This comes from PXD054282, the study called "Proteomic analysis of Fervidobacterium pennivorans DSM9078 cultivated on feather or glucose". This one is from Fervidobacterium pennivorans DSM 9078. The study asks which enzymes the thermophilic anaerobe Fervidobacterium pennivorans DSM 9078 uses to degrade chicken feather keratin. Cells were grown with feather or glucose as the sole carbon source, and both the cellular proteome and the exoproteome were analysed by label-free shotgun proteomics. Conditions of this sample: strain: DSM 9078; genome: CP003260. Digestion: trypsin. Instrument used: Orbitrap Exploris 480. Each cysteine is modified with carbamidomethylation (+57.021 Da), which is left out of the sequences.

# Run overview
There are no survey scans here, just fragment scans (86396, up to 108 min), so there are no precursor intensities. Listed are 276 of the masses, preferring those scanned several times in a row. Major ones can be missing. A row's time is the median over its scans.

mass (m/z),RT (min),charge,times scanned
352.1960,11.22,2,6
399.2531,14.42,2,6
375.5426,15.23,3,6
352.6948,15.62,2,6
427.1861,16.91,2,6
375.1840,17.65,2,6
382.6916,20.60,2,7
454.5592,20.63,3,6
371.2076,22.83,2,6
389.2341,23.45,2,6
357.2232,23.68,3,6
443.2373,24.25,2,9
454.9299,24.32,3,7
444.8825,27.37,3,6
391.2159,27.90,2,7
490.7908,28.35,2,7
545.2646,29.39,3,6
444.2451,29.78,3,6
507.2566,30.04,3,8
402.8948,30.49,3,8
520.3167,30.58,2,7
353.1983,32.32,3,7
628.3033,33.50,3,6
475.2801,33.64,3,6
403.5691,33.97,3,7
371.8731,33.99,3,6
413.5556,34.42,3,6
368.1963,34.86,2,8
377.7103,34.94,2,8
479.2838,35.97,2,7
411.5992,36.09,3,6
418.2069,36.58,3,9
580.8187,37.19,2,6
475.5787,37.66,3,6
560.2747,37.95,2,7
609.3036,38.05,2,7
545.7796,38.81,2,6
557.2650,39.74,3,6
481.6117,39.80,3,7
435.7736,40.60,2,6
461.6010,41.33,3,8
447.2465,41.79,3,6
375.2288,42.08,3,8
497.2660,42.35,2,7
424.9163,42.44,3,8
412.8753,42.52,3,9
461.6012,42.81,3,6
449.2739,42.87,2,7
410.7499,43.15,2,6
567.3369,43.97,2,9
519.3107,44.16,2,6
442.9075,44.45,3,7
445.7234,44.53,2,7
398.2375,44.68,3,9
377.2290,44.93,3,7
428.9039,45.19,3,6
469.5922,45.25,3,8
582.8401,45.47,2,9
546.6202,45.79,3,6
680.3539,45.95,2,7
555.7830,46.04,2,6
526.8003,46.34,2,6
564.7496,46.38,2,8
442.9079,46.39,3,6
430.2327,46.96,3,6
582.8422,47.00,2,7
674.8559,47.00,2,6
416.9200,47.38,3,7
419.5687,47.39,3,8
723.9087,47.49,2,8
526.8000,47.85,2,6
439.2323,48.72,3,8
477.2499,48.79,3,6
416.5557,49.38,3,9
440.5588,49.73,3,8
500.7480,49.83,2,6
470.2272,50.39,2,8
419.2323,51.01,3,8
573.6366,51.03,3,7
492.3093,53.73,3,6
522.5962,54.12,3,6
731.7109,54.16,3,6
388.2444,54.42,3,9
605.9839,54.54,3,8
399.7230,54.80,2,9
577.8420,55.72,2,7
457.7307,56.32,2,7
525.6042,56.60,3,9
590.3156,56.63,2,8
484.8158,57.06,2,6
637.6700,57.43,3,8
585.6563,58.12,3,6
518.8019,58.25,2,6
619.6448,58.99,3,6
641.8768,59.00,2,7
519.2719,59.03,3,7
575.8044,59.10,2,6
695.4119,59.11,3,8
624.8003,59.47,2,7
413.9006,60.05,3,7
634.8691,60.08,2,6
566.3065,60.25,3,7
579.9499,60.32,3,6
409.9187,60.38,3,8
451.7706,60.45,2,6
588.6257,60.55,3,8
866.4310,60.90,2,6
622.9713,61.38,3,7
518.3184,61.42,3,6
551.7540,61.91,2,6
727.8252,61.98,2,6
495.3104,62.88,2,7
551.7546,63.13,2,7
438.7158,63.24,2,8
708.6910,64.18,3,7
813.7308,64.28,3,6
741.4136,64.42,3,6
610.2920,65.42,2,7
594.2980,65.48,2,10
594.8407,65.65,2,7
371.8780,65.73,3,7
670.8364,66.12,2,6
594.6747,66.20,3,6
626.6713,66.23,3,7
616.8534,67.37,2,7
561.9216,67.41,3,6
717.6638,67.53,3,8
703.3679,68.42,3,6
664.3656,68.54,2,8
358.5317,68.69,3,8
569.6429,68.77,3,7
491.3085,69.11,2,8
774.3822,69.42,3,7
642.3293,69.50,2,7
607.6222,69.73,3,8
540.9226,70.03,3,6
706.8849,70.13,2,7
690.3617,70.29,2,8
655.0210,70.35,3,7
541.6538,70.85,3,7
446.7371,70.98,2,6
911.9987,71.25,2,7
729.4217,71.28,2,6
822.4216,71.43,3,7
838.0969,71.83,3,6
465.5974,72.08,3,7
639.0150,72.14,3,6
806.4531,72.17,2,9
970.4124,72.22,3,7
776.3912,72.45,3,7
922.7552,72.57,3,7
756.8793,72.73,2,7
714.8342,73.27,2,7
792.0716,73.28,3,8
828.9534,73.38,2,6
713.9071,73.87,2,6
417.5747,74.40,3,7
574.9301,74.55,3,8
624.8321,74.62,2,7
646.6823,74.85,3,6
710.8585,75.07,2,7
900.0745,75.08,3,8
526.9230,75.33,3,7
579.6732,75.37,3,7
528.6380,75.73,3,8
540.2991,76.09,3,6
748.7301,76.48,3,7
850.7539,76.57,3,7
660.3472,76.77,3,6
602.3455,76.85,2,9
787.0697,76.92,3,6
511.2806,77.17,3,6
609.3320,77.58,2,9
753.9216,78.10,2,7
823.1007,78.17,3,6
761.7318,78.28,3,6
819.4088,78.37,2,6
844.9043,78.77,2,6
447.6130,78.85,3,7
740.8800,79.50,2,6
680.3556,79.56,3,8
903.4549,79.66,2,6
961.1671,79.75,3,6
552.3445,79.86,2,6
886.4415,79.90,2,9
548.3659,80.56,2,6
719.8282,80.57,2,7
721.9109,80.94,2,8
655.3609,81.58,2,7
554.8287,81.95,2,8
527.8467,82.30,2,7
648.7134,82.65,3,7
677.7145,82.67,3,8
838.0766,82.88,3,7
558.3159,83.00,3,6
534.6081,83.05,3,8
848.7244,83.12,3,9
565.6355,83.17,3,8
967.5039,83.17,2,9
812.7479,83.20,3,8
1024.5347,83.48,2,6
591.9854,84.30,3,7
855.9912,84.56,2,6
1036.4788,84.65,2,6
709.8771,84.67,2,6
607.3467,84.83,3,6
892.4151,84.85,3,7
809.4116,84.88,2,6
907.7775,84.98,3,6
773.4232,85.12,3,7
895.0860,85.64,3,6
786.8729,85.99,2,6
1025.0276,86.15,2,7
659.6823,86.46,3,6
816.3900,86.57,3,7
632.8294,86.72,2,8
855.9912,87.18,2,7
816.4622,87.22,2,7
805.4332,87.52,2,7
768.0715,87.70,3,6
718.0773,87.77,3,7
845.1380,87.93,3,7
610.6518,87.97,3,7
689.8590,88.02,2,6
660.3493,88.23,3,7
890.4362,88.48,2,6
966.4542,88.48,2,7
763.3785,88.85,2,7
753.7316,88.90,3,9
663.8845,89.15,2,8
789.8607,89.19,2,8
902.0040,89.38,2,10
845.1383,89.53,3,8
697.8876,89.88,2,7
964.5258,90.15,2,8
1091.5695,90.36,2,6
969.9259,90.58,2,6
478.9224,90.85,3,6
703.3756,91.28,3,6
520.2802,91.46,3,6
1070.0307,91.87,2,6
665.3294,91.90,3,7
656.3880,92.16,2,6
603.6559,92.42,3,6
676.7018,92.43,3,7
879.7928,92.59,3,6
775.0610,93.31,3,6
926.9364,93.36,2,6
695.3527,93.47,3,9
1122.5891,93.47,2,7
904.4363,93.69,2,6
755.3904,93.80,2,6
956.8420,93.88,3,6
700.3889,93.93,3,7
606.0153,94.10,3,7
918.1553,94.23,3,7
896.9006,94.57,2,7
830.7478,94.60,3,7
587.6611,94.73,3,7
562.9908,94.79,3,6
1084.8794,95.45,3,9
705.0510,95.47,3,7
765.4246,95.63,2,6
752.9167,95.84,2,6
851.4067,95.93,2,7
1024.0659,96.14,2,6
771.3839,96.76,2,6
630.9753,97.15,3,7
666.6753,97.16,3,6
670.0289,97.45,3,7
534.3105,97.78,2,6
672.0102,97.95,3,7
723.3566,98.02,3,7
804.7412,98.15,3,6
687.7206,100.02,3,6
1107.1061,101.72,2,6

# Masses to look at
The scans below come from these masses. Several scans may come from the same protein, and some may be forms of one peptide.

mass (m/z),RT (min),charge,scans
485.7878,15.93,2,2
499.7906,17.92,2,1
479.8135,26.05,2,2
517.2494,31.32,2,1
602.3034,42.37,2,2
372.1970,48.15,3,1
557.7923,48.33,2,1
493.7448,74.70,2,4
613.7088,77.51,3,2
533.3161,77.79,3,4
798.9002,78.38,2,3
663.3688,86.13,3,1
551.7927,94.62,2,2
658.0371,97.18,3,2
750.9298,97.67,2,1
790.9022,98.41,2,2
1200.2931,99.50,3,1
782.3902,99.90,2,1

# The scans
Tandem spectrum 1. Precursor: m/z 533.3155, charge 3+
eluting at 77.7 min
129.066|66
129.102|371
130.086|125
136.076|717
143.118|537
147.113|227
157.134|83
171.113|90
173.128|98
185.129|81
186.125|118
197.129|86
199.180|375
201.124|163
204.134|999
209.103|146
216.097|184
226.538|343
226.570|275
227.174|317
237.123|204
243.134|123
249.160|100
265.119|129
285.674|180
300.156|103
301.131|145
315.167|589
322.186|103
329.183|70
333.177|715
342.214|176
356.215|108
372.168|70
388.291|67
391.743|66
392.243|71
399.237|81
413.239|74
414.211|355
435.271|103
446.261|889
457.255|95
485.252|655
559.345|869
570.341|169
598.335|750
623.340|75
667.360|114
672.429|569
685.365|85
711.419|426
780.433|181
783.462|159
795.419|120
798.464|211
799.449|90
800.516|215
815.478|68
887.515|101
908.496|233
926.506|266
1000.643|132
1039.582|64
Interpreted peaks:
147.113,y1 +K
204.134,y2 +G
333.177,y3 +E
446.261,y4 +I
559.345,y5 +L
672.429,y6 +L
887.515,y8 +SQ
414.211,b3 +LYH
485.252,b4 +A
598.335,b5 +L
711.419,b6 +L
356.215,b6 2+
926.506,b8 +SQ
1039.582,b9 +L
129.102,y1-H2O
130.086,y1-NH3
186.125,y2-H2O
315.167,y3-H2O
783.462,y7-NH3
391.743,y7-H2O 2+
780.433,b7-H2O
908.496,b8-H2O
249.160,a2
457.255,a4
570.341,a5
157.134,int AL-CO
173.128,int LS-CO
185.129,int AL
199.180,int LL-CO
201.124,int LS
209.103,int HA
216.097,int SQ
227.174,int LL
243.134,int IE
300.156,int IEG
301.131,int YH
322.186,int HAL
329.183,int LSQ
372.168,int YHA
413.239,int LIEG
435.271,int HALL
136.076,Imm-Y
Assignment: LYHALLSQLLIEGK
Assignment confidence: 99%
Alternative assignments: none
From: Redox-sensing transcriptional repressor Rex (rex, H9UBT4)

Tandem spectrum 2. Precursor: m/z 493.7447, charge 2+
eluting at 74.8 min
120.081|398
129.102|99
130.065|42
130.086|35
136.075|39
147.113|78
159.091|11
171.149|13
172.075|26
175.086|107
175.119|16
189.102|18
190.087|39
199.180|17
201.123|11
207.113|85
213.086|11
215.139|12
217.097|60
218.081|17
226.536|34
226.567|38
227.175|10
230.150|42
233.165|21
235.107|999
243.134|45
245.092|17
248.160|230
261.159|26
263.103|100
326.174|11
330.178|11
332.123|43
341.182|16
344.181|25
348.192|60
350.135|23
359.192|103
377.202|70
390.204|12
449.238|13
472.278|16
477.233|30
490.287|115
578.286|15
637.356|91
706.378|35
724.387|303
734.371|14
Interpreted peaks:
147.113,y1 +K
248.160,y2 +T
377.202,y3 +E
490.287,y4 +L
637.356,y5 +F
724.387,y6 +S
263.103,b2 +DF
350.135,b3 +S
129.102,y1-H2O
130.086,y1-NH3
230.150,y2-H2O
359.192,y3-H2O
472.278,y4-H2O
706.378,y6-H2O
245.092,b2-H2O
332.123,b3-H2O
235.107,a2
215.139,int LE-CO
233.165,int FL-CO
243.134,int LE
261.159,int FL
330.178,int SFL-H2O
344.181,int LET
348.192,int SFL
390.204,int FLE
477.233,int SFLE
120.081,Imm-F
Assignment: DFSFLETK
Assignment confidence: 99%
Alternative assignments: none
From: Redox-sensing transcriptional repressor Rex (rex, H9UBT4)

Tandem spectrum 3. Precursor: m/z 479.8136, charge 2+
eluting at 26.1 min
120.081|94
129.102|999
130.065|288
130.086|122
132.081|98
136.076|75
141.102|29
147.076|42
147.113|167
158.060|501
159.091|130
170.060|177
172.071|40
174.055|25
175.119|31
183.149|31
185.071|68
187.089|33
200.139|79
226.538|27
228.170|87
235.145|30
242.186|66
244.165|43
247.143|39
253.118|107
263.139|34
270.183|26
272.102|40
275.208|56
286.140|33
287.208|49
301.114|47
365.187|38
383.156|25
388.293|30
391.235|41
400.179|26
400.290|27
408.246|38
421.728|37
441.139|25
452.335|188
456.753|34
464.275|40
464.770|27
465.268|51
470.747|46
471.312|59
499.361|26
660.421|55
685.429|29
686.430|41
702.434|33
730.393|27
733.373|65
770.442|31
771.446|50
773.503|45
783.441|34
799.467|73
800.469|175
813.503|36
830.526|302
Interpreted peaks:
147.113,y1 +K
244.165,y2 +P
391.235,y3 +F
660.421,y5 +LR
773.503,y6 +I
830.526,y7 +G
129.102,y1-H2O
130.086,y1-NH3
813.503,y7-NH3
120.081,Imm-F
Assignment: KGILRFPK
Assignment confidence: 99%
Alternative assignments: none
From: Redox-sensing transcriptional repressor Rex (rex, H9UBT4)

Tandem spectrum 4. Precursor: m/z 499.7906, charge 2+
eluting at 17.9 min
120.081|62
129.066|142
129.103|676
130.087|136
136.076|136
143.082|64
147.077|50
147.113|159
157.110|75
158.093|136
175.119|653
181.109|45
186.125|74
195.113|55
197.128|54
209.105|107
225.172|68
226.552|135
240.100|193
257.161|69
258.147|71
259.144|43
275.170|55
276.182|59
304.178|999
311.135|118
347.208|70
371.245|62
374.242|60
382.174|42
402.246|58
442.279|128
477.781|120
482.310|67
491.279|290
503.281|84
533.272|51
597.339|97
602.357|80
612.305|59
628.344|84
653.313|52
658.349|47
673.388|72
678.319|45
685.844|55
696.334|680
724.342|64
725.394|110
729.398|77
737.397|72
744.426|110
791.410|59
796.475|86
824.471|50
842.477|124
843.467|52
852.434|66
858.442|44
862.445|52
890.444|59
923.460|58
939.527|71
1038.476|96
Interpreted peaks:
175.119,y1 +R
402.246,y3 +QV
628.344,y5 +PE
729.398,y6 +T
842.477,y7 +I
371.245,b3 +RIT
597.339,b5 +PE
725.394,b6 +Q
824.471,b7 +V
157.110,y1-H2O
158.093,y1-NH3
257.161,y2-NH3
796.475,a7
491.279,precursor-NH3 2+
Assignment: RITPEQVR
Assignment confidence: 99%
Alternative assignments: none
From: Redox-sensing transcriptional repressor Rex (rex, H9UBT4)

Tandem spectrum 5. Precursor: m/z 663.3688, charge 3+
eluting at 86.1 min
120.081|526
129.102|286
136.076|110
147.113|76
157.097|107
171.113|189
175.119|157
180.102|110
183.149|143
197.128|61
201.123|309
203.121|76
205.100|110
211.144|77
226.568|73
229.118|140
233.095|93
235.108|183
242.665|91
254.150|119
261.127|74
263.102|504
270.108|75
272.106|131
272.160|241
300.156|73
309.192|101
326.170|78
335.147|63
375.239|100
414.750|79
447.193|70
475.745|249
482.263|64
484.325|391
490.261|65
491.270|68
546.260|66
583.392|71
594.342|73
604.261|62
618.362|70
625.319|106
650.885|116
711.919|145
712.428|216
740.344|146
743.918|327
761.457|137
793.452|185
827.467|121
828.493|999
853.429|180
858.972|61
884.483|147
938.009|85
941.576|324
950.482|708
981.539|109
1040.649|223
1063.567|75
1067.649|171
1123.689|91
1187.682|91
Interpreted peaks:
175.119,y1 +R
375.239,y3 +LS
490.261,y4 +D
618.362,y5 +K
828.493,y7 +PL
414.750,y7 2+
941.576,y8 +L
1040.649,y9 +V
1187.682,y10 +M(ox)
594.342,y10 2+
650.885,y11 2+ +L
743.918,y13 2+ +GE
793.452,y14 2+ +V
858.972,y15 2+ +M
938.009,y17 2+ +GT
171.113,b2 +IG
272.160,b3 +T
1123.689,y10-CH4SO
711.919,y13-CH4SO 2+
761.457,y14-CH4SO 2+
254.150,b3-H2O
300.156,int GEL
447.193,int GELM(ox)
Assignment: IGTMVGELM(ox)VLPLKDLSR
Assignment confidence: 99%
Alternative assignments: none
From: Redox-sensing transcriptional repressor Rex (rex, H9UBT4)

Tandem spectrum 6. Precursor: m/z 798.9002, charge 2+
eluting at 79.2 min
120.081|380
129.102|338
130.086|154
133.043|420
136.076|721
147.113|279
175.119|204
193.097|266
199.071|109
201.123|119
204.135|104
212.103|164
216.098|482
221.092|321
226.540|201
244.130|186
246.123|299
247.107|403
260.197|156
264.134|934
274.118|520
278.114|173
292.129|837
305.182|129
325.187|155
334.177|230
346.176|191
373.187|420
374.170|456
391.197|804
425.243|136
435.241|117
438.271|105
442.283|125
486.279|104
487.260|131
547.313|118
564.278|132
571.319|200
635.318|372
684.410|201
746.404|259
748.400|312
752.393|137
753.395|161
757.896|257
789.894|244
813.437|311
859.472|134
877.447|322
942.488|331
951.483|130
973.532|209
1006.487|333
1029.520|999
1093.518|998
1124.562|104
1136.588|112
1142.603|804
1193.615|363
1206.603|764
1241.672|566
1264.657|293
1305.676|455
Interpreted peaks:
175.119,y1 +R
435.241,y3 +M(ox)L
564.278,y4 +E
635.318,y5 +A
748.400,y6 +I
877.447,y7 +E
1006.487,y8 +E
1093.518,y9 +S
1206.603,y10 +L
1305.676,y11 +V
292.129,b2 +QY
391.197,b3 +V
571.319,y5-CH4SO
942.488,y8-CH4SO
1029.520,y9-CH4SO
1142.603,y10-CH4SO
1241.672,y11-CH4SO
274.118,b2-H2O
373.187,b3-H2O
374.170,b3-NH3
487.260,b4-NH3
264.134,a2
789.894,precursor-H2O 2+
201.123,int LS
136.076,Imm-Y
Assignment: QYVLSEEIAEM(ox)LR
Assignment confidence: 99%
Alternative assignments: none
From: Redox-sensing transcriptional repressor Rex (rex, H9UBT4)

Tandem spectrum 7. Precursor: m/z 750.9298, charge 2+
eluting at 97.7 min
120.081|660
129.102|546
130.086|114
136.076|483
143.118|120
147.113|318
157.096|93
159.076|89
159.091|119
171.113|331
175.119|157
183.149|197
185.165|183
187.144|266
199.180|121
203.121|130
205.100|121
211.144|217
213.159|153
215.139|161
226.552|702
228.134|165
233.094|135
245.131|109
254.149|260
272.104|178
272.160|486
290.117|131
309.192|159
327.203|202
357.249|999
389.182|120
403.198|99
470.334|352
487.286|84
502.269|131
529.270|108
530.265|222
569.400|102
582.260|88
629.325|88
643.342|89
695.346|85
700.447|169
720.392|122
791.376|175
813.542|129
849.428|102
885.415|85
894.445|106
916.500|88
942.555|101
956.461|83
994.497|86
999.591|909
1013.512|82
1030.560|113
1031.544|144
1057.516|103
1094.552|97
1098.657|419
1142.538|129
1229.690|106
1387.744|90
Against scan 5, the neutral mass is about 487.24 Da lighter. Recurring here: scan 5's b2 and b3. Moved by the same mass: that scan's y10 to 700.447 (y6 here).
Interpreted peaks:
147.113,y1 +K
357.249,y3 +PL
470.334,y4 +L
569.400,y5 +V
700.447,y6 +M
999.591,y9 +GEL
1098.657,y10 +V
1229.690,y11 +M
171.113,b2 +IG
272.160,b3 +T
403.198,b4 +M
502.269,b5 +V
129.102,y1-H2O
130.086,y1-NH3
254.149,b3-H2O
1013.512,b10-H2O
143.118,a2
157.096,int VG
159.076,int GT
183.149,int LP-CO
185.165,int VL-CO
205.100,int TM-CO
211.144,int LP
213.159,int VL
233.094,int TM
245.131,int LM
272.104,int GTM-H2O
290.117,int GTM
389.182,int GTMV
Assignment: IGTMVGELMVLPLK
Assignment confidence: 99%
Alternative assignments: none
From: Redox-sensing transcriptional repressor Rex (rex, H9UBT4)

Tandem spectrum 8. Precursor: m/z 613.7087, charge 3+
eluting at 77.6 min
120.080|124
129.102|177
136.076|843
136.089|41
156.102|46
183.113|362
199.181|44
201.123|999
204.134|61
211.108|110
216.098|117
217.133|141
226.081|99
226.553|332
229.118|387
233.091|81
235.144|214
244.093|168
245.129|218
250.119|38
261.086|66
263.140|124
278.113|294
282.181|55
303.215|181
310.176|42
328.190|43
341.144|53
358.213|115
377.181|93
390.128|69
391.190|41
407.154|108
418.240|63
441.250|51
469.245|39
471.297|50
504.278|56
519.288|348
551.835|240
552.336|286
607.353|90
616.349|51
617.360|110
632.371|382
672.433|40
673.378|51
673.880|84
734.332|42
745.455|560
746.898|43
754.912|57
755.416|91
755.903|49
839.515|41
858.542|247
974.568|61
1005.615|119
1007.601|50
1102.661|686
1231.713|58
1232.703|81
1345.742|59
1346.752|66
Relative to scan 1, the neutral mass is about 241.18 Da heavier. The peaks in common include that scan's y2 and y6. Shifted by that mass: that scan's b5 to 839.515 (b7 here).
Interpreted peaks:
204.134,y2 +GK
672.433,y6
839.515,b7
129.102,y1-H2O
632.371,b11-NH3 2+
745.455,b13-NH3 2+
136.076,Imm-Y
Assignment: LKLYHALLSQLLIEGK
Assignment confidence: 60%
Alternative assignments: none
From: Redox-sensing transcriptional repressor Rex (rex, H9UBT4), if the peptide is right

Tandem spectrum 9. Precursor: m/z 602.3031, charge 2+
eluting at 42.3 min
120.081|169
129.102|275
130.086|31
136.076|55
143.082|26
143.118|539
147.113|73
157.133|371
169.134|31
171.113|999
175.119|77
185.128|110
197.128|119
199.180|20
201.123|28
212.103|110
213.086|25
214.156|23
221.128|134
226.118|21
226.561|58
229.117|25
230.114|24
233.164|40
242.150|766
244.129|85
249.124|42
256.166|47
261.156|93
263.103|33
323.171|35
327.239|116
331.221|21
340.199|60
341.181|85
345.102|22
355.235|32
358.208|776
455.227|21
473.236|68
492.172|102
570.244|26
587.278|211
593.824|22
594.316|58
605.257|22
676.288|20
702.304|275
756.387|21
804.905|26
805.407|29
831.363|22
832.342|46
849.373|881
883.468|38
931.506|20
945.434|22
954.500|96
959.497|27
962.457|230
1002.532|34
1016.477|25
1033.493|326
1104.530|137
Interpreted peaks:
147.113,y1 +K
261.156,y2 +N
358.208,y3 +P
473.236,y4 +D
587.278,y5 +N
702.304,y6 +D
849.373,y7 +F
962.457,y8 +I
1033.493,y9 +A
1104.530,y10 +A
171.113,b2 +VA
242.150,b3 +A
355.235,b4 +I
129.102,y1-H2O
130.086,y1-NH3
244.129,y2-NH3
340.199,y3-H2O
341.181,y3-NH3
455.227,y4-H2O
831.363,y7-H2O
832.342,y7-NH3
945.434,y8-NH3
1016.477,y9-NH3
143.118,a2
214.156,a3
327.239,a4
143.082,int AA
157.133,int AI-CO
185.128,int AI
212.103,int PN
213.086,int DP
256.166,int AAI
263.103,int FD
345.102,int DND
492.172,int FDND
120.081,Imm-F
Assignment: VAAIFDNDPNK
Assignment confidence: 99%
Alternative assignments: none
From: Redox-sensing transcriptional repressor Rex (rex, H9UBT4)

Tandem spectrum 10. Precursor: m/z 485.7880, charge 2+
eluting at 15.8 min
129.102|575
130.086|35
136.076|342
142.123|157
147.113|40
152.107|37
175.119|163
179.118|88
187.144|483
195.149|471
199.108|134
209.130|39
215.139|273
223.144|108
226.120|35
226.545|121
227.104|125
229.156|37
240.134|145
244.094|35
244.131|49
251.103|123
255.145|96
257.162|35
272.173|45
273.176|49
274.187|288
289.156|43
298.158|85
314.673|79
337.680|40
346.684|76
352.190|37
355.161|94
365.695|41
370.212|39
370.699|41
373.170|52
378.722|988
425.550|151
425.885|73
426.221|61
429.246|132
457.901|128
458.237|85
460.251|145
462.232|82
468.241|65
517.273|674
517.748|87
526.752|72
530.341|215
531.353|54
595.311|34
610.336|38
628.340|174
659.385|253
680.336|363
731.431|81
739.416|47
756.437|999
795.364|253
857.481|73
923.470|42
Interpreted peaks:
147.113,y1 +K
530.341,y4 +QVR
659.385,y5 +E
756.437,y6 +P
378.722,y6 2+
857.481,y7 +T
429.246,y7 2+
215.139,b2 +IT
129.102,y1-H2O
130.086,y1-NH3
257.162,y4-NH3 2+
739.416,y6-NH3
370.212,y6-NH3 2+
187.144,a2
355.161,int PEQ
610.336,int PEQVR
Assignment: ITPEQVRK
Assignment confidence: 99%
Alternative assignments: none
From: Redox-sensing transcriptional repressor Rex (rex, H9UBT4)

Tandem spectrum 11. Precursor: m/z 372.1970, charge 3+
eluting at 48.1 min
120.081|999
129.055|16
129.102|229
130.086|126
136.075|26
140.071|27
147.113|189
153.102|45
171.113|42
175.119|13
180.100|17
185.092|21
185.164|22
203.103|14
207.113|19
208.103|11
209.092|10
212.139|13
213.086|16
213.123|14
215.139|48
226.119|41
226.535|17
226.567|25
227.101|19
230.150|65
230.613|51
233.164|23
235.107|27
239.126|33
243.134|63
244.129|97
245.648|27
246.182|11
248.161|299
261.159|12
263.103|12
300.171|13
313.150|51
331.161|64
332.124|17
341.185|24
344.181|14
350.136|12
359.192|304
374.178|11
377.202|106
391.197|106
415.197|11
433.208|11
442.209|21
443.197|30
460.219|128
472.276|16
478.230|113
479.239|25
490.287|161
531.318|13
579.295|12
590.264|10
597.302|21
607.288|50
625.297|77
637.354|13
Relative to scan 2, this peptide measures about 128.09 Da heavier. Shared peaks include that scan's y1, y2, y3, y4 and y5. Moved by the same mass: that scan's b2 to 391.197 (b3 here), b3 to 478.230 (b4 here).
Interpreted peaks:
147.113,y1 +K
248.161,y2 +T
377.202,y3 +E
490.287,y4 +L
245.648,y4 2+
637.354,y5 +F
244.129,b2 +KD
391.197,b3 +F
478.230,b4 +S
625.297,b5 +F
313.150,b5 2+
129.102,y1-H2O
130.086,y1-NH3
230.150,y2-H2O
359.192,y3-H2O
180.100,y3-H2O 2+
472.276,y4-H2O
226.119,b2-H2O
227.101,b2-NH3
460.219,b4-H2O
230.613,b4-H2O 2+
607.288,b5-H2O
597.302,a5
207.113,int FS-CO
215.139,int LE-CO
233.164,int FL-CO
235.107,int FS
243.134,int LE
261.159,int FL
263.103,int DF
332.124,int DFS-H2O
344.181,int LET
350.136,int DFS
120.081,Imm-F
Assignment: KDFSFLETK
Assignment confidence: 99%
Alternative assignments: none
From: Redox-sensing transcriptional repressor Rex (rex, H9UBT4)

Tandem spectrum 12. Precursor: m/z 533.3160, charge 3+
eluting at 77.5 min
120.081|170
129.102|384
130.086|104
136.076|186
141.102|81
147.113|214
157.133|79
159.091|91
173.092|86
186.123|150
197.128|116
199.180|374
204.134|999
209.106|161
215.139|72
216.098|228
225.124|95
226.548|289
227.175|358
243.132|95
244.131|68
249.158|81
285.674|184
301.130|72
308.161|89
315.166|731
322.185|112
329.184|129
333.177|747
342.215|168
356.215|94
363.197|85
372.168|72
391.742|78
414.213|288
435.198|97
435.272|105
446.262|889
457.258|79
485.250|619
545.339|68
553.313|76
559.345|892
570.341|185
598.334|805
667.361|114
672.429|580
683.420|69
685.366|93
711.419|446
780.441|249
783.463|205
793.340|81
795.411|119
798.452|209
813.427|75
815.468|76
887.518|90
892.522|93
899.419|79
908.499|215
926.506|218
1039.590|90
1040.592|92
The same precursor as scan 1 and at about the same time. Recurring here: scan 1's b9, y1, y2, y3, y4, y5, y6 and y8.
Interpreted peaks:
147.113,y1 +K
204.134,y2 +G
333.177,y3 +E
446.262,y4 +I
559.345,y5 +L
672.429,y6 +L
887.518,y8 +SQ
414.213,b3 +LYH
485.250,b4 +A
243.132,b4 2+
598.334,b5 +L
711.419,b6 +L
356.215,b6 2+
798.452,b7 +S
926.506,b8 +Q
1039.590,b9 +L
129.102,y1-H2O
130.086,y1-NH3
186.123,y2-H2O
315.166,y3-H2O
783.463,y7-NH3
391.742,y7-H2O 2+
780.441,b7-H2O
908.499,b8-H2O
249.158,a2
457.258,a4
570.341,a5
683.420,a6
199.180,int LL-CO
216.098,int SQ
227.175,int LL
301.130,int YH
322.185,int HAL
329.184,int LSQ
372.168,int YHA
435.272,int HALL
136.076,Imm-Y
1040.592,b9 13C
Assignment: LYHALLSQLLIEGK
Assignment confidence: 99%
Alternative assignments: none
From: Redox-sensing transcriptional repressor Rex (rex, H9UBT4)

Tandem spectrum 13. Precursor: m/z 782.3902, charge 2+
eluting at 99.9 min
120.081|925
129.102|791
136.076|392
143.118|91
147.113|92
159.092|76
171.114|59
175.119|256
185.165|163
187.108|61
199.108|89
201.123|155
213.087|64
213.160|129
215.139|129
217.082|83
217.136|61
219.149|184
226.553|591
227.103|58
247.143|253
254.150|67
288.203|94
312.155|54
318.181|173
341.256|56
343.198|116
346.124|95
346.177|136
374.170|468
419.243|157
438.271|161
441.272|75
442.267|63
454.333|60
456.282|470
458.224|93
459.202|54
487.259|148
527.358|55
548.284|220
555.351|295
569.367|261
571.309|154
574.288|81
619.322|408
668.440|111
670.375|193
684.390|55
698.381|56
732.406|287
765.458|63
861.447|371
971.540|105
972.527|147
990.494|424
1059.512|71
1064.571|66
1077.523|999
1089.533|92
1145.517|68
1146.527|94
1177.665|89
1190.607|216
Interpreted peaks:
175.119,y1 +R
288.203,y2 +L
419.243,y3 +M
548.284,y4 +E
619.322,y5 +A
732.406,y6 +I
861.447,y7 +E
990.494,y8 +E
1077.523,y9 +S
1190.607,y10 +L
374.170,b3 +(pyro)-QYV
487.259,b4 +L
574.288,b5 +S
1059.512,y9-H2O
346.177,a3
346.124,int SEE
136.076,Imm-Y
Assignment: (pyro)-QYVLSEEIAEMLR
Assignment confidence: 99%
Alternative assignments: none
From: Redox-sensing transcriptional repressor Rex (rex, H9UBT4)

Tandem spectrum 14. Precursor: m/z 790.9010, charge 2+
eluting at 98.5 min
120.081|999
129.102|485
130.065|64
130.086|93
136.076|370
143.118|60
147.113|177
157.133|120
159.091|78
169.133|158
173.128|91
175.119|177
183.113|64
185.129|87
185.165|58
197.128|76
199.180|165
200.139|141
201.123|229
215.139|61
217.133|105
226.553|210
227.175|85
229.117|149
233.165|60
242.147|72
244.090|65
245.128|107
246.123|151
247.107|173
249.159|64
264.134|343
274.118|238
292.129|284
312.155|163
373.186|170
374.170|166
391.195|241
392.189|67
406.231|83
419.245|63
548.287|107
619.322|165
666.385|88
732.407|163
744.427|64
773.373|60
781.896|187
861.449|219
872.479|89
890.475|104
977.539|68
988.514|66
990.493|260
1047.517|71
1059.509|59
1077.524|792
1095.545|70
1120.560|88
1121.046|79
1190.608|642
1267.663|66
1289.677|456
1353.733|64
Compared with scan 6, the neutral mass is about 16.00 Da lighter. The peaks in common include scan 6's b2, b3 and y1. Shifted by that mass: scan 6's y3 to 419.245, y4 to 548.287, y5 to 619.322, y6 to 732.407, y7 to 861.449.
Interpreted peaks:
175.119,y1 +R
419.245,y3 +ML
548.287,y4 +E
619.322,y5 +A
732.407,y6 +I
861.449,y7 +E
990.493,y8 +E
1077.524,y9 +S
1190.608,y10 +L
1289.677,y11 +V
292.129,b2 +QY
391.195,b3 +V
1059.509,y9-H2O
274.118,b2-H2O
373.186,b3-H2O
374.170,b3-NH3
264.134,a2
781.896,precursor-H2O 2+
157.133,int IA-CO
173.128,int LS-CO
183.113,int LS-H2O
185.129,int IA
201.123,int LS
136.076,Imm-Y
Assignment: QYVLSEEIAEMLR
Assignment confidence: 99%
Alternative assignments: none
From: Redox-sensing transcriptional repressor Rex (rex, H9UBT4)

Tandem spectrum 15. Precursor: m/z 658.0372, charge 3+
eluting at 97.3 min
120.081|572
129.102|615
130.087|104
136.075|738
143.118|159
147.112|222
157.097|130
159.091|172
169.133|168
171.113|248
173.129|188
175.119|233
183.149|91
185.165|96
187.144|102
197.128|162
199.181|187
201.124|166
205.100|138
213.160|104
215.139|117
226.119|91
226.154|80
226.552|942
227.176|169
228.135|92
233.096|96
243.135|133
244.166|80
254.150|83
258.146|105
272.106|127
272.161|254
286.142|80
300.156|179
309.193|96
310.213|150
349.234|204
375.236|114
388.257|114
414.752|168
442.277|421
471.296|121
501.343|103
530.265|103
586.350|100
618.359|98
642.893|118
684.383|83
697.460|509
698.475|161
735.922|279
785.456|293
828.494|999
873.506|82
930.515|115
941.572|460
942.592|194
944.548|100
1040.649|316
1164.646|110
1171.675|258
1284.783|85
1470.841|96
Relative to scan 5, the neutral mass is about 15.99 Da lighter. Shared peaks include that scan's b3, y1, y3, y5, y7, y7 2+, y8 and y9. Moved by the same mass, divided by the ion's charge: that scan's y10 to 1171.675, y10 2+ to 586.350, y11 2+ to 642.893, y13 2+ to 735.922, y14 2+ to 785.456.
Interpreted peaks:
175.119,y1 +R
375.236,y3 +LS
618.359,y5 +KD
828.494,y7 +PL
414.752,y7 2+
941.572,y8 +L
471.296,y8 2+
1040.649,y9 +V
1171.675,y10 +M
586.350,y10 2+
1284.783,y11 +L
642.893,y11 2+
1470.841,y13 +GE
735.922,y13 2+
785.456,y14 2+ +V
171.113,b2 +IG
272.161,b3 +T
254.150,b3-H2O
143.118,a2
244.166,a3
286.142,int VGE
300.156,int GEL
310.213,int VLP
Assignment: IGTMVGELMVLPLKDLSR
Assignment confidence: 99%
Alternative assignments: none
From: Redox-sensing transcriptional repressor Rex (rex, H9UBT4)
Likely also present: LIEKFLEAYGIPVIIQK/3 at m/z 658.73, with y1 147.112, b2 227.176, y3 388.257, y4 501.343, y6 697.460, b7 873.506, b8 944.548

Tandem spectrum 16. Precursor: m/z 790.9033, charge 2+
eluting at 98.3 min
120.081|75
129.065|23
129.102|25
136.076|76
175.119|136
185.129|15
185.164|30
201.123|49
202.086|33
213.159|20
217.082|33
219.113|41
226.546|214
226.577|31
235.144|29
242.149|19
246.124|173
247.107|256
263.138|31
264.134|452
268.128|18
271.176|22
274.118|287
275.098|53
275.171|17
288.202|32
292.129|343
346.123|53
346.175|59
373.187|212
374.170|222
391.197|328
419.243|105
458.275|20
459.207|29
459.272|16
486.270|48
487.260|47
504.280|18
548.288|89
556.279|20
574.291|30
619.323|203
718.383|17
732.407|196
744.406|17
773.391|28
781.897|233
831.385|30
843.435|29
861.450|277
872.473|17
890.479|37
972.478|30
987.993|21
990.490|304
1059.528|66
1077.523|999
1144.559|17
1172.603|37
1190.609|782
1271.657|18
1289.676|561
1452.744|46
The same precursor as scan 14 and at about the same time. The peaks in common include that scan's y4, y5, y6, y7, y8, y9, y10 and y11.
Interpreted peaks:
175.119,y1 +R
288.202,y2 +L
419.243,y3 +M
548.288,y4 +E
619.323,y5 +A
732.407,y6 +I
861.450,y7 +E
990.490,y8 +E
1077.523,y9 +S
1190.609,y10 +L
1289.676,y11 +V
1452.744,y12 +Y
292.129,b2 +QY
391.197,b3 +V
504.280,b4 +L
271.176,y2-NH3
843.435,y7-H2O
972.478,y8-H2O
1172.603,y10-H2O
1271.657,y11-H2O
274.118,b2-H2O
373.187,b3-H2O
374.170,b3-NH3
486.270,b4-H2O
487.260,b4-NH3
574.291,b5-NH3
831.385,b7-H2O
1144.559,b10-H2O
264.134,a2
781.897,precursor-H2O 2+
185.129,int IA
185.164,int VL-CO
201.123,int LS
213.159,int VL
217.082,int SE
235.144,int YV-CO
263.138,int YV
346.123,int SEE
459.207,int LSEE
136.076,Imm-Y
Assignment: QYVLSEEIAEMLR
Assignment confidence: 99%
Alternative assignments: none
From: Redox-sensing transcriptional repressor Rex (rex, H9UBT4)

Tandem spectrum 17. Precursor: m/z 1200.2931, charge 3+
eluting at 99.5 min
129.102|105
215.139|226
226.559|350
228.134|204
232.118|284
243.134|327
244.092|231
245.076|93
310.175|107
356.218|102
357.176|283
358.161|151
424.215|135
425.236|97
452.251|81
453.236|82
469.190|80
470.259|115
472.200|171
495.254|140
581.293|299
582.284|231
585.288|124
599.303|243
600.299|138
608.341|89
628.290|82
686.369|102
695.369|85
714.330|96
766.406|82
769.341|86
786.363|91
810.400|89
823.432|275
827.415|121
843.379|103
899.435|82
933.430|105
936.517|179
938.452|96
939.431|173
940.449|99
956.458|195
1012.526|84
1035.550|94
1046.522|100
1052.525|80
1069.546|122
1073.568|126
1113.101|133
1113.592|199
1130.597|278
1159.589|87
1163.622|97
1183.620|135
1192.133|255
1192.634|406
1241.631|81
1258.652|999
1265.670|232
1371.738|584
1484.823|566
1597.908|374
Interpreted peaks:
310.175,y2 +YK
424.215,y3 +N
495.254,y4 +A
608.341,y5 +L
766.406,y7 +SA
823.432,y8 +G
936.517,y9 +L
1073.568,y10 +H
1130.597,y11 +G
1258.652,y13 +GA
1371.738,y14 +I
686.369,y14 2+
1484.823,y15 +I
1597.908,y16 +I
1113.101,y22 2+
1163.622,y23 2+ +T
1192.133,y24 2+ +G
1265.670,y25 2+ +F
243.134,b2 +EL
356.218,b3 +L
470.259,b4 +N
599.303,b5 +E
827.415,b7 +LD
956.458,b8 +E
1069.546,b9 +L
129.102,y1-H2O
1183.620,y12-H2O
1241.631,y13-NH3
452.251,b4-H2O
453.236,b4-NH3
581.293,b5-H2O
938.452,b8-H2O
939.431,b8-NH3
215.139,a2
228.134,int LN
244.092,int NE
245.076,int DE
357.176,int LNE
358.161,int ELD
1192.634,y24 2+ 13C
Assignment: ELLNELDELFGTGVDENIIIIGAGHLGSALANYK
Assignment confidence: 99%
Alternative assignments: none
From: Redox-sensing transcriptional repressor Rex (rex, H9UBT4)

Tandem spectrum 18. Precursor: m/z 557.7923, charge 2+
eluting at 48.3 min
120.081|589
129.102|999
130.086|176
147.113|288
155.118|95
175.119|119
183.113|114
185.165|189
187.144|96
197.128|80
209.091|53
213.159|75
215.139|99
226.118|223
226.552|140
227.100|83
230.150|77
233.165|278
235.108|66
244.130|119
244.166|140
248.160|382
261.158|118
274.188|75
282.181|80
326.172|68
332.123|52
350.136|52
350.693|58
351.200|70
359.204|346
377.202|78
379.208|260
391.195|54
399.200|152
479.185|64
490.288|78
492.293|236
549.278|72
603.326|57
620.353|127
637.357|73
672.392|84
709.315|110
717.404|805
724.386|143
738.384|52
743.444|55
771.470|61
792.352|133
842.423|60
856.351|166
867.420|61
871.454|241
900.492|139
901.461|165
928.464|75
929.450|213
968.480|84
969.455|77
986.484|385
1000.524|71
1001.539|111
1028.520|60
The same neutral mass as scan 11, at another charge and at about the same time. Shared peaks include scan 11's b2, b3, y1, y2, y3, y4 and y5.
Interpreted peaks:
147.113,y1 +K
248.160,y2 +T
377.202,y3 +E
490.288,y4 +L
637.357,y5 +F
724.386,y6 +S
871.454,y7 +F
986.484,y8 +D
244.130,b2 +KD
391.195,b3 +F
738.384,b6 +SFL
867.420,b7 +E
968.480,b8 +T
129.102,y1-H2O
130.086,y1-NH3
230.150,y2-H2O
969.455,y8-NH3
226.118,b2-H2O
227.100,b2-NH3
549.278,precursor-NH3 2+
332.123,int DFS-H2O
350.136,int DFS
120.081,Imm-F
Assignment: KDFSFLETK
Assignment confidence: 99%
Alternative assignments: none
From: Redox-sensing transcriptional repressor Rex (rex, H9UBT4)

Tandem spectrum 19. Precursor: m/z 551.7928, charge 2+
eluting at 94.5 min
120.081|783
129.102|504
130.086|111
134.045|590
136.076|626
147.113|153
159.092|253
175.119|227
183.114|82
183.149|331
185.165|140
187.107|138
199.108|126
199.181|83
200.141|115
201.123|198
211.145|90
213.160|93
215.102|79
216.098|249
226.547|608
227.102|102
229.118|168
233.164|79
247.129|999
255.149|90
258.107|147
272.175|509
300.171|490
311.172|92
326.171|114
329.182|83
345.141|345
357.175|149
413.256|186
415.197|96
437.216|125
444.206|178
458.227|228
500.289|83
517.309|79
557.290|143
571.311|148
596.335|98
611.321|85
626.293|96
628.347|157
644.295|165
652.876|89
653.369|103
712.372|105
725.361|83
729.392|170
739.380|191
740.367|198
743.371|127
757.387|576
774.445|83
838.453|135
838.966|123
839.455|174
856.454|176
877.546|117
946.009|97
Interpreted peaks:
147.113,y1 +K
743.371,b7
129.102,y1-H2O
130.086,y1-NH3
725.361,b7-H2O
Assignment: ERIEAGSVNK
Assignment confidence: 35%
Alternative assignments: none
From: a variant or close relative of Redox-sensing transcriptional repressor Rex (rex, H9UBT4), if the peptide is right

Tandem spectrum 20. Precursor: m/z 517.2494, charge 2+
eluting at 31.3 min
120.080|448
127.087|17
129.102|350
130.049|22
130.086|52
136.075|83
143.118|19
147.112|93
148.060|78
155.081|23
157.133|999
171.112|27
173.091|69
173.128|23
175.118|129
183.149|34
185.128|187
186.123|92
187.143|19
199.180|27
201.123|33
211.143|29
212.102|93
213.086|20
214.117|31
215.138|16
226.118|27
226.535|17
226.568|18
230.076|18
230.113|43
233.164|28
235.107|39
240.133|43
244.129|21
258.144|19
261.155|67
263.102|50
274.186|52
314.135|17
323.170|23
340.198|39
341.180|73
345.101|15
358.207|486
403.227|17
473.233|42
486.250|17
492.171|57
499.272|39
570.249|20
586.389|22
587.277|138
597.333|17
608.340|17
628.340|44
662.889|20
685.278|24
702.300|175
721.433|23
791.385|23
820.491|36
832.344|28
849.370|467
Against scan 9, the neutral mass is about 170.11 Da lighter. The peaks in common include that scan's y1, y2, y3, y4, y5, y6 and y7. Shifted by that mass: that scan's b4 to 185.128 (b2 here).
Interpreted peaks:
147.112,y1 +K
261.155,y2 +N
358.207,y3 +P
473.233,y4 +D
587.277,y5 +N
702.300,y6 +D
849.370,y7 +F
185.128,b2 +AI
129.102,y1-H2O
130.086,y1-NH3
244.129,y2-NH3
340.198,y3-H2O
341.180,y3-NH3
570.249,y5-NH3
685.278,y6-NH3
832.344,y7-NH3
157.133,a2
212.102,int PN
213.086,int DP
230.076,int DN
235.107,int FD-CO
263.102,int FD
345.101,int DND
492.171,int FDND
120.080,Imm-F
Assignment: AIFDNDPNK
Assignment confidence: 99%
Alternative assignments: none
From: Redox-sensing transcriptional repressor Rex (rex, H9UBT4)

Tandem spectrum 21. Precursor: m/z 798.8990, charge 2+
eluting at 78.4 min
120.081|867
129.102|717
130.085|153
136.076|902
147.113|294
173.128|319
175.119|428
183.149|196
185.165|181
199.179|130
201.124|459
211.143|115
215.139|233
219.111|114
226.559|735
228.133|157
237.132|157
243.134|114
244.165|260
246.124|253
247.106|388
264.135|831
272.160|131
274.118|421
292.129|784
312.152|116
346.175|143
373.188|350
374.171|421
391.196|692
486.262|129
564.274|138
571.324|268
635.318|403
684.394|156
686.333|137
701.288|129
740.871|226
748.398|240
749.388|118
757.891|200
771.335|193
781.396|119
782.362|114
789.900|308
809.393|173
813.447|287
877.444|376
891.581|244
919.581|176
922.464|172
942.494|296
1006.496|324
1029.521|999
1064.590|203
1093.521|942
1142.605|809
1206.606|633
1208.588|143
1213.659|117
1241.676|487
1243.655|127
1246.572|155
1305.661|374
Same precursor as scan 6. The peaks in common include that scan's y4, y5, y6, y7, y8, y9, y10 and y11.
Interpreted peaks:
175.119,y1 +R
564.274,y4 +EM(ox)L
635.318,y5 +A
748.398,y6 +I
877.444,y7 +E
1006.496,y8 +E
1093.521,y9 +S
1206.606,y10 +L
1305.661,y11 +V
292.129,b2 +QY
391.196,b3 +V
571.324,y5-CH4SO
813.447,y7-CH4SO
942.494,y8-CH4SO
1029.521,y9-CH4SO
1142.605,y10-CH4SO
1241.676,y11-CH4SO
274.118,b2-H2O
373.188,b3-H2O
374.171,b3-NH3
264.135,a2
789.900,precursor-H2O 2+
173.128,int LS-CO
201.124,int LS
215.139,int EI-CO
243.134,int EI
136.076,Imm-Y
Assignment: QYVLSEEIAEM(ox)LR
Assignment confidence: 99%
Alternative assignments: none
From: Redox-sensing transcriptional repressor Rex (rex, H9UBT4)

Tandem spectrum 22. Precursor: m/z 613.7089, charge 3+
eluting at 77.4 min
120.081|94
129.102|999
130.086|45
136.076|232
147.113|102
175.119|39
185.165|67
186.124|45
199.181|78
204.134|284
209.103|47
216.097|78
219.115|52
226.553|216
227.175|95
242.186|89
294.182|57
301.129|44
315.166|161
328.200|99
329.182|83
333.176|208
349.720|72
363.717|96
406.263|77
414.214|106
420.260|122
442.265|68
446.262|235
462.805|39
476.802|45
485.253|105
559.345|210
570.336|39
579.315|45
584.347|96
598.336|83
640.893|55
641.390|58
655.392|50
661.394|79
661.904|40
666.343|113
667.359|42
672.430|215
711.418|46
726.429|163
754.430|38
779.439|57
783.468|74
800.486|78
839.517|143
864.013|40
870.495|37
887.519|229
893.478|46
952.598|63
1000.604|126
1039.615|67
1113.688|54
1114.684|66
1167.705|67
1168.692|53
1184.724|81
Relative to scan 12, the neutral mass is about 241.18 Da heavier. Recurring here: that scan's y1, y2, y3, y4, y5, y6 and y8. Shifted by that mass, divided by the ion's charge: scan 12's b3 to 655.392 (b5 here), b4 to 726.429 (b6 here), b4 2+ to 363.717 (b6 2+ here), b5 to 839.517 (b7 here), b6 to 952.598 (b8 here).
Interpreted peaks:
147.113,y1 +K
204.134,y2 +G
333.176,y3 +E
446.262,y4 +I
559.345,y5 +L
672.430,y6 +L
800.486,y7 +Q
887.519,y8 +S
1000.604,y9 +L
1113.688,y10 +L
1184.724,y11 +A
661.394,y12 2+ +H
242.186,b2 +LK
655.392,b5 +LYH
328.200,b5 2+
726.429,b6 +A
363.717,b6 2+
839.517,b7 +L
420.260,b7 2+
952.598,b8 +L
476.802,b8 2+
584.347,b10 2+ +SQ
640.893,b11 2+ +L
129.102,y1-H2O
130.086,y1-NH3
186.124,y2-H2O
315.166,y3-H2O
783.468,y7-NH3
870.495,y8-NH3
199.181,int LL-CO
209.103,int HA
216.097,int SQ
227.175,int LL
301.129,int YH
329.182,int LSQ
414.214,int LYH
442.265,int LLSQ
485.253,int LYHA
136.076,Imm-Y
641.390,b11 2+ 13C
1114.684,y10 13C
Assignment: LKLYHALLSQLLIEGK
Assignment confidence: 99%
Alternative assignments: none
From: Redox-sensing transcriptional repressor Rex (rex, H9UBT4)

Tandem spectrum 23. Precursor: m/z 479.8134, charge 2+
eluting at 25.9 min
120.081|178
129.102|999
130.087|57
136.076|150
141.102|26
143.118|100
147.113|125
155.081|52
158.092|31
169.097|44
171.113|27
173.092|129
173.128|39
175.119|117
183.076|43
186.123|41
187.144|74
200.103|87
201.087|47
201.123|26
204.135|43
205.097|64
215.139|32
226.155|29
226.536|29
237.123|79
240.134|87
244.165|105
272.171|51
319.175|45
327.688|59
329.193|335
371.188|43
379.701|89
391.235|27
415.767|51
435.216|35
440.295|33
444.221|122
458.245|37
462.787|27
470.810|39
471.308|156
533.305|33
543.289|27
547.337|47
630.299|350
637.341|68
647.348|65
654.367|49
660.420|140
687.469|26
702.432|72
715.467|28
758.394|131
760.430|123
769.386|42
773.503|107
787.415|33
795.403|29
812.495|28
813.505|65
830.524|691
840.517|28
Same precursor as scan 3 and at about the same time. Shared peaks include scan 3's y1, y2, y3, y5, y6 and y7.
Interpreted peaks:
147.113,y1 +K
244.165,y2 +P
391.235,y3 +F
547.337,y4 +R
660.420,y5 +L
773.503,y6 +I
830.524,y7 +G
415.767,y7 2+
186.123,b2 +KG
715.467,b6
129.102,y1-H2O
130.087,y1-NH3
226.155,y2-H2O
813.505,y7-NH3
169.097,b2-NH3
687.469,a6
470.810,precursor-H2O 2+
440.295,int GILR
120.081,Imm-F
Assignment: KGILRFPK
Assignment confidence: 99%
Alternative assignments: none
From: Redox-sensing transcriptional repressor Rex (rex, H9UBT4)

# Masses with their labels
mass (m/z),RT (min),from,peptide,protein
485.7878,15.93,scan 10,ITPEQVRK,rex
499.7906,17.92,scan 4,RITPEQVR,rex
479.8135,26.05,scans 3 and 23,KGILRFPK,rex
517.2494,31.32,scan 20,AIFDNDPNK,rex
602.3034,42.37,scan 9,VAAIFDNDPNK,rex
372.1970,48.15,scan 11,KDFSFLETK,rex
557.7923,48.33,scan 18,KDFSFLETK,rex
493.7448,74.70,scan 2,DFSFLETK,rex
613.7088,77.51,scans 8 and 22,LKLYHALLSQLLIEGK,rex
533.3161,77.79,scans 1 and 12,LYHALLSQLLIEGK,rex
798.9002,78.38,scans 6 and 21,QYVLSEEIAEM(ox)LR,rex
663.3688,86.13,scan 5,IGTMVGELM(ox)VLPLKDLSR,rex
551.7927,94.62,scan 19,ERIEAGSVNK (only a guess),"a variant or close relative of rex, if the peptide is right"
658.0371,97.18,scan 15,IGTMVGELMVLPLKDLSR,rex
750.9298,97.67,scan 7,IGTMVGELMVLPLK,rex
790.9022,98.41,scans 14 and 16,QYVLSEEIAEMLR,rex
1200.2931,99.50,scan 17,ELLNELDELFGTGVDENIIIIGAGHLGSALANYK,rex
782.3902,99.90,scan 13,(pyro)-QYVLSEEIAEMLR,rex

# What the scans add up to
- Scans 1, 2, 3, 4, 5, 6, 7, 9, 10, 11, 12, 13, 14, 15, 16, 17, 18, 20, 21, 22 and 23: 13 peptides of Redox-sensing transcriptional repressor Rex (rex, H9UBT4). These scans cover residues 7-14, 20-64, 75-108 and 117-145 of its 231 residues. Scans 8 and 19 may belong here too.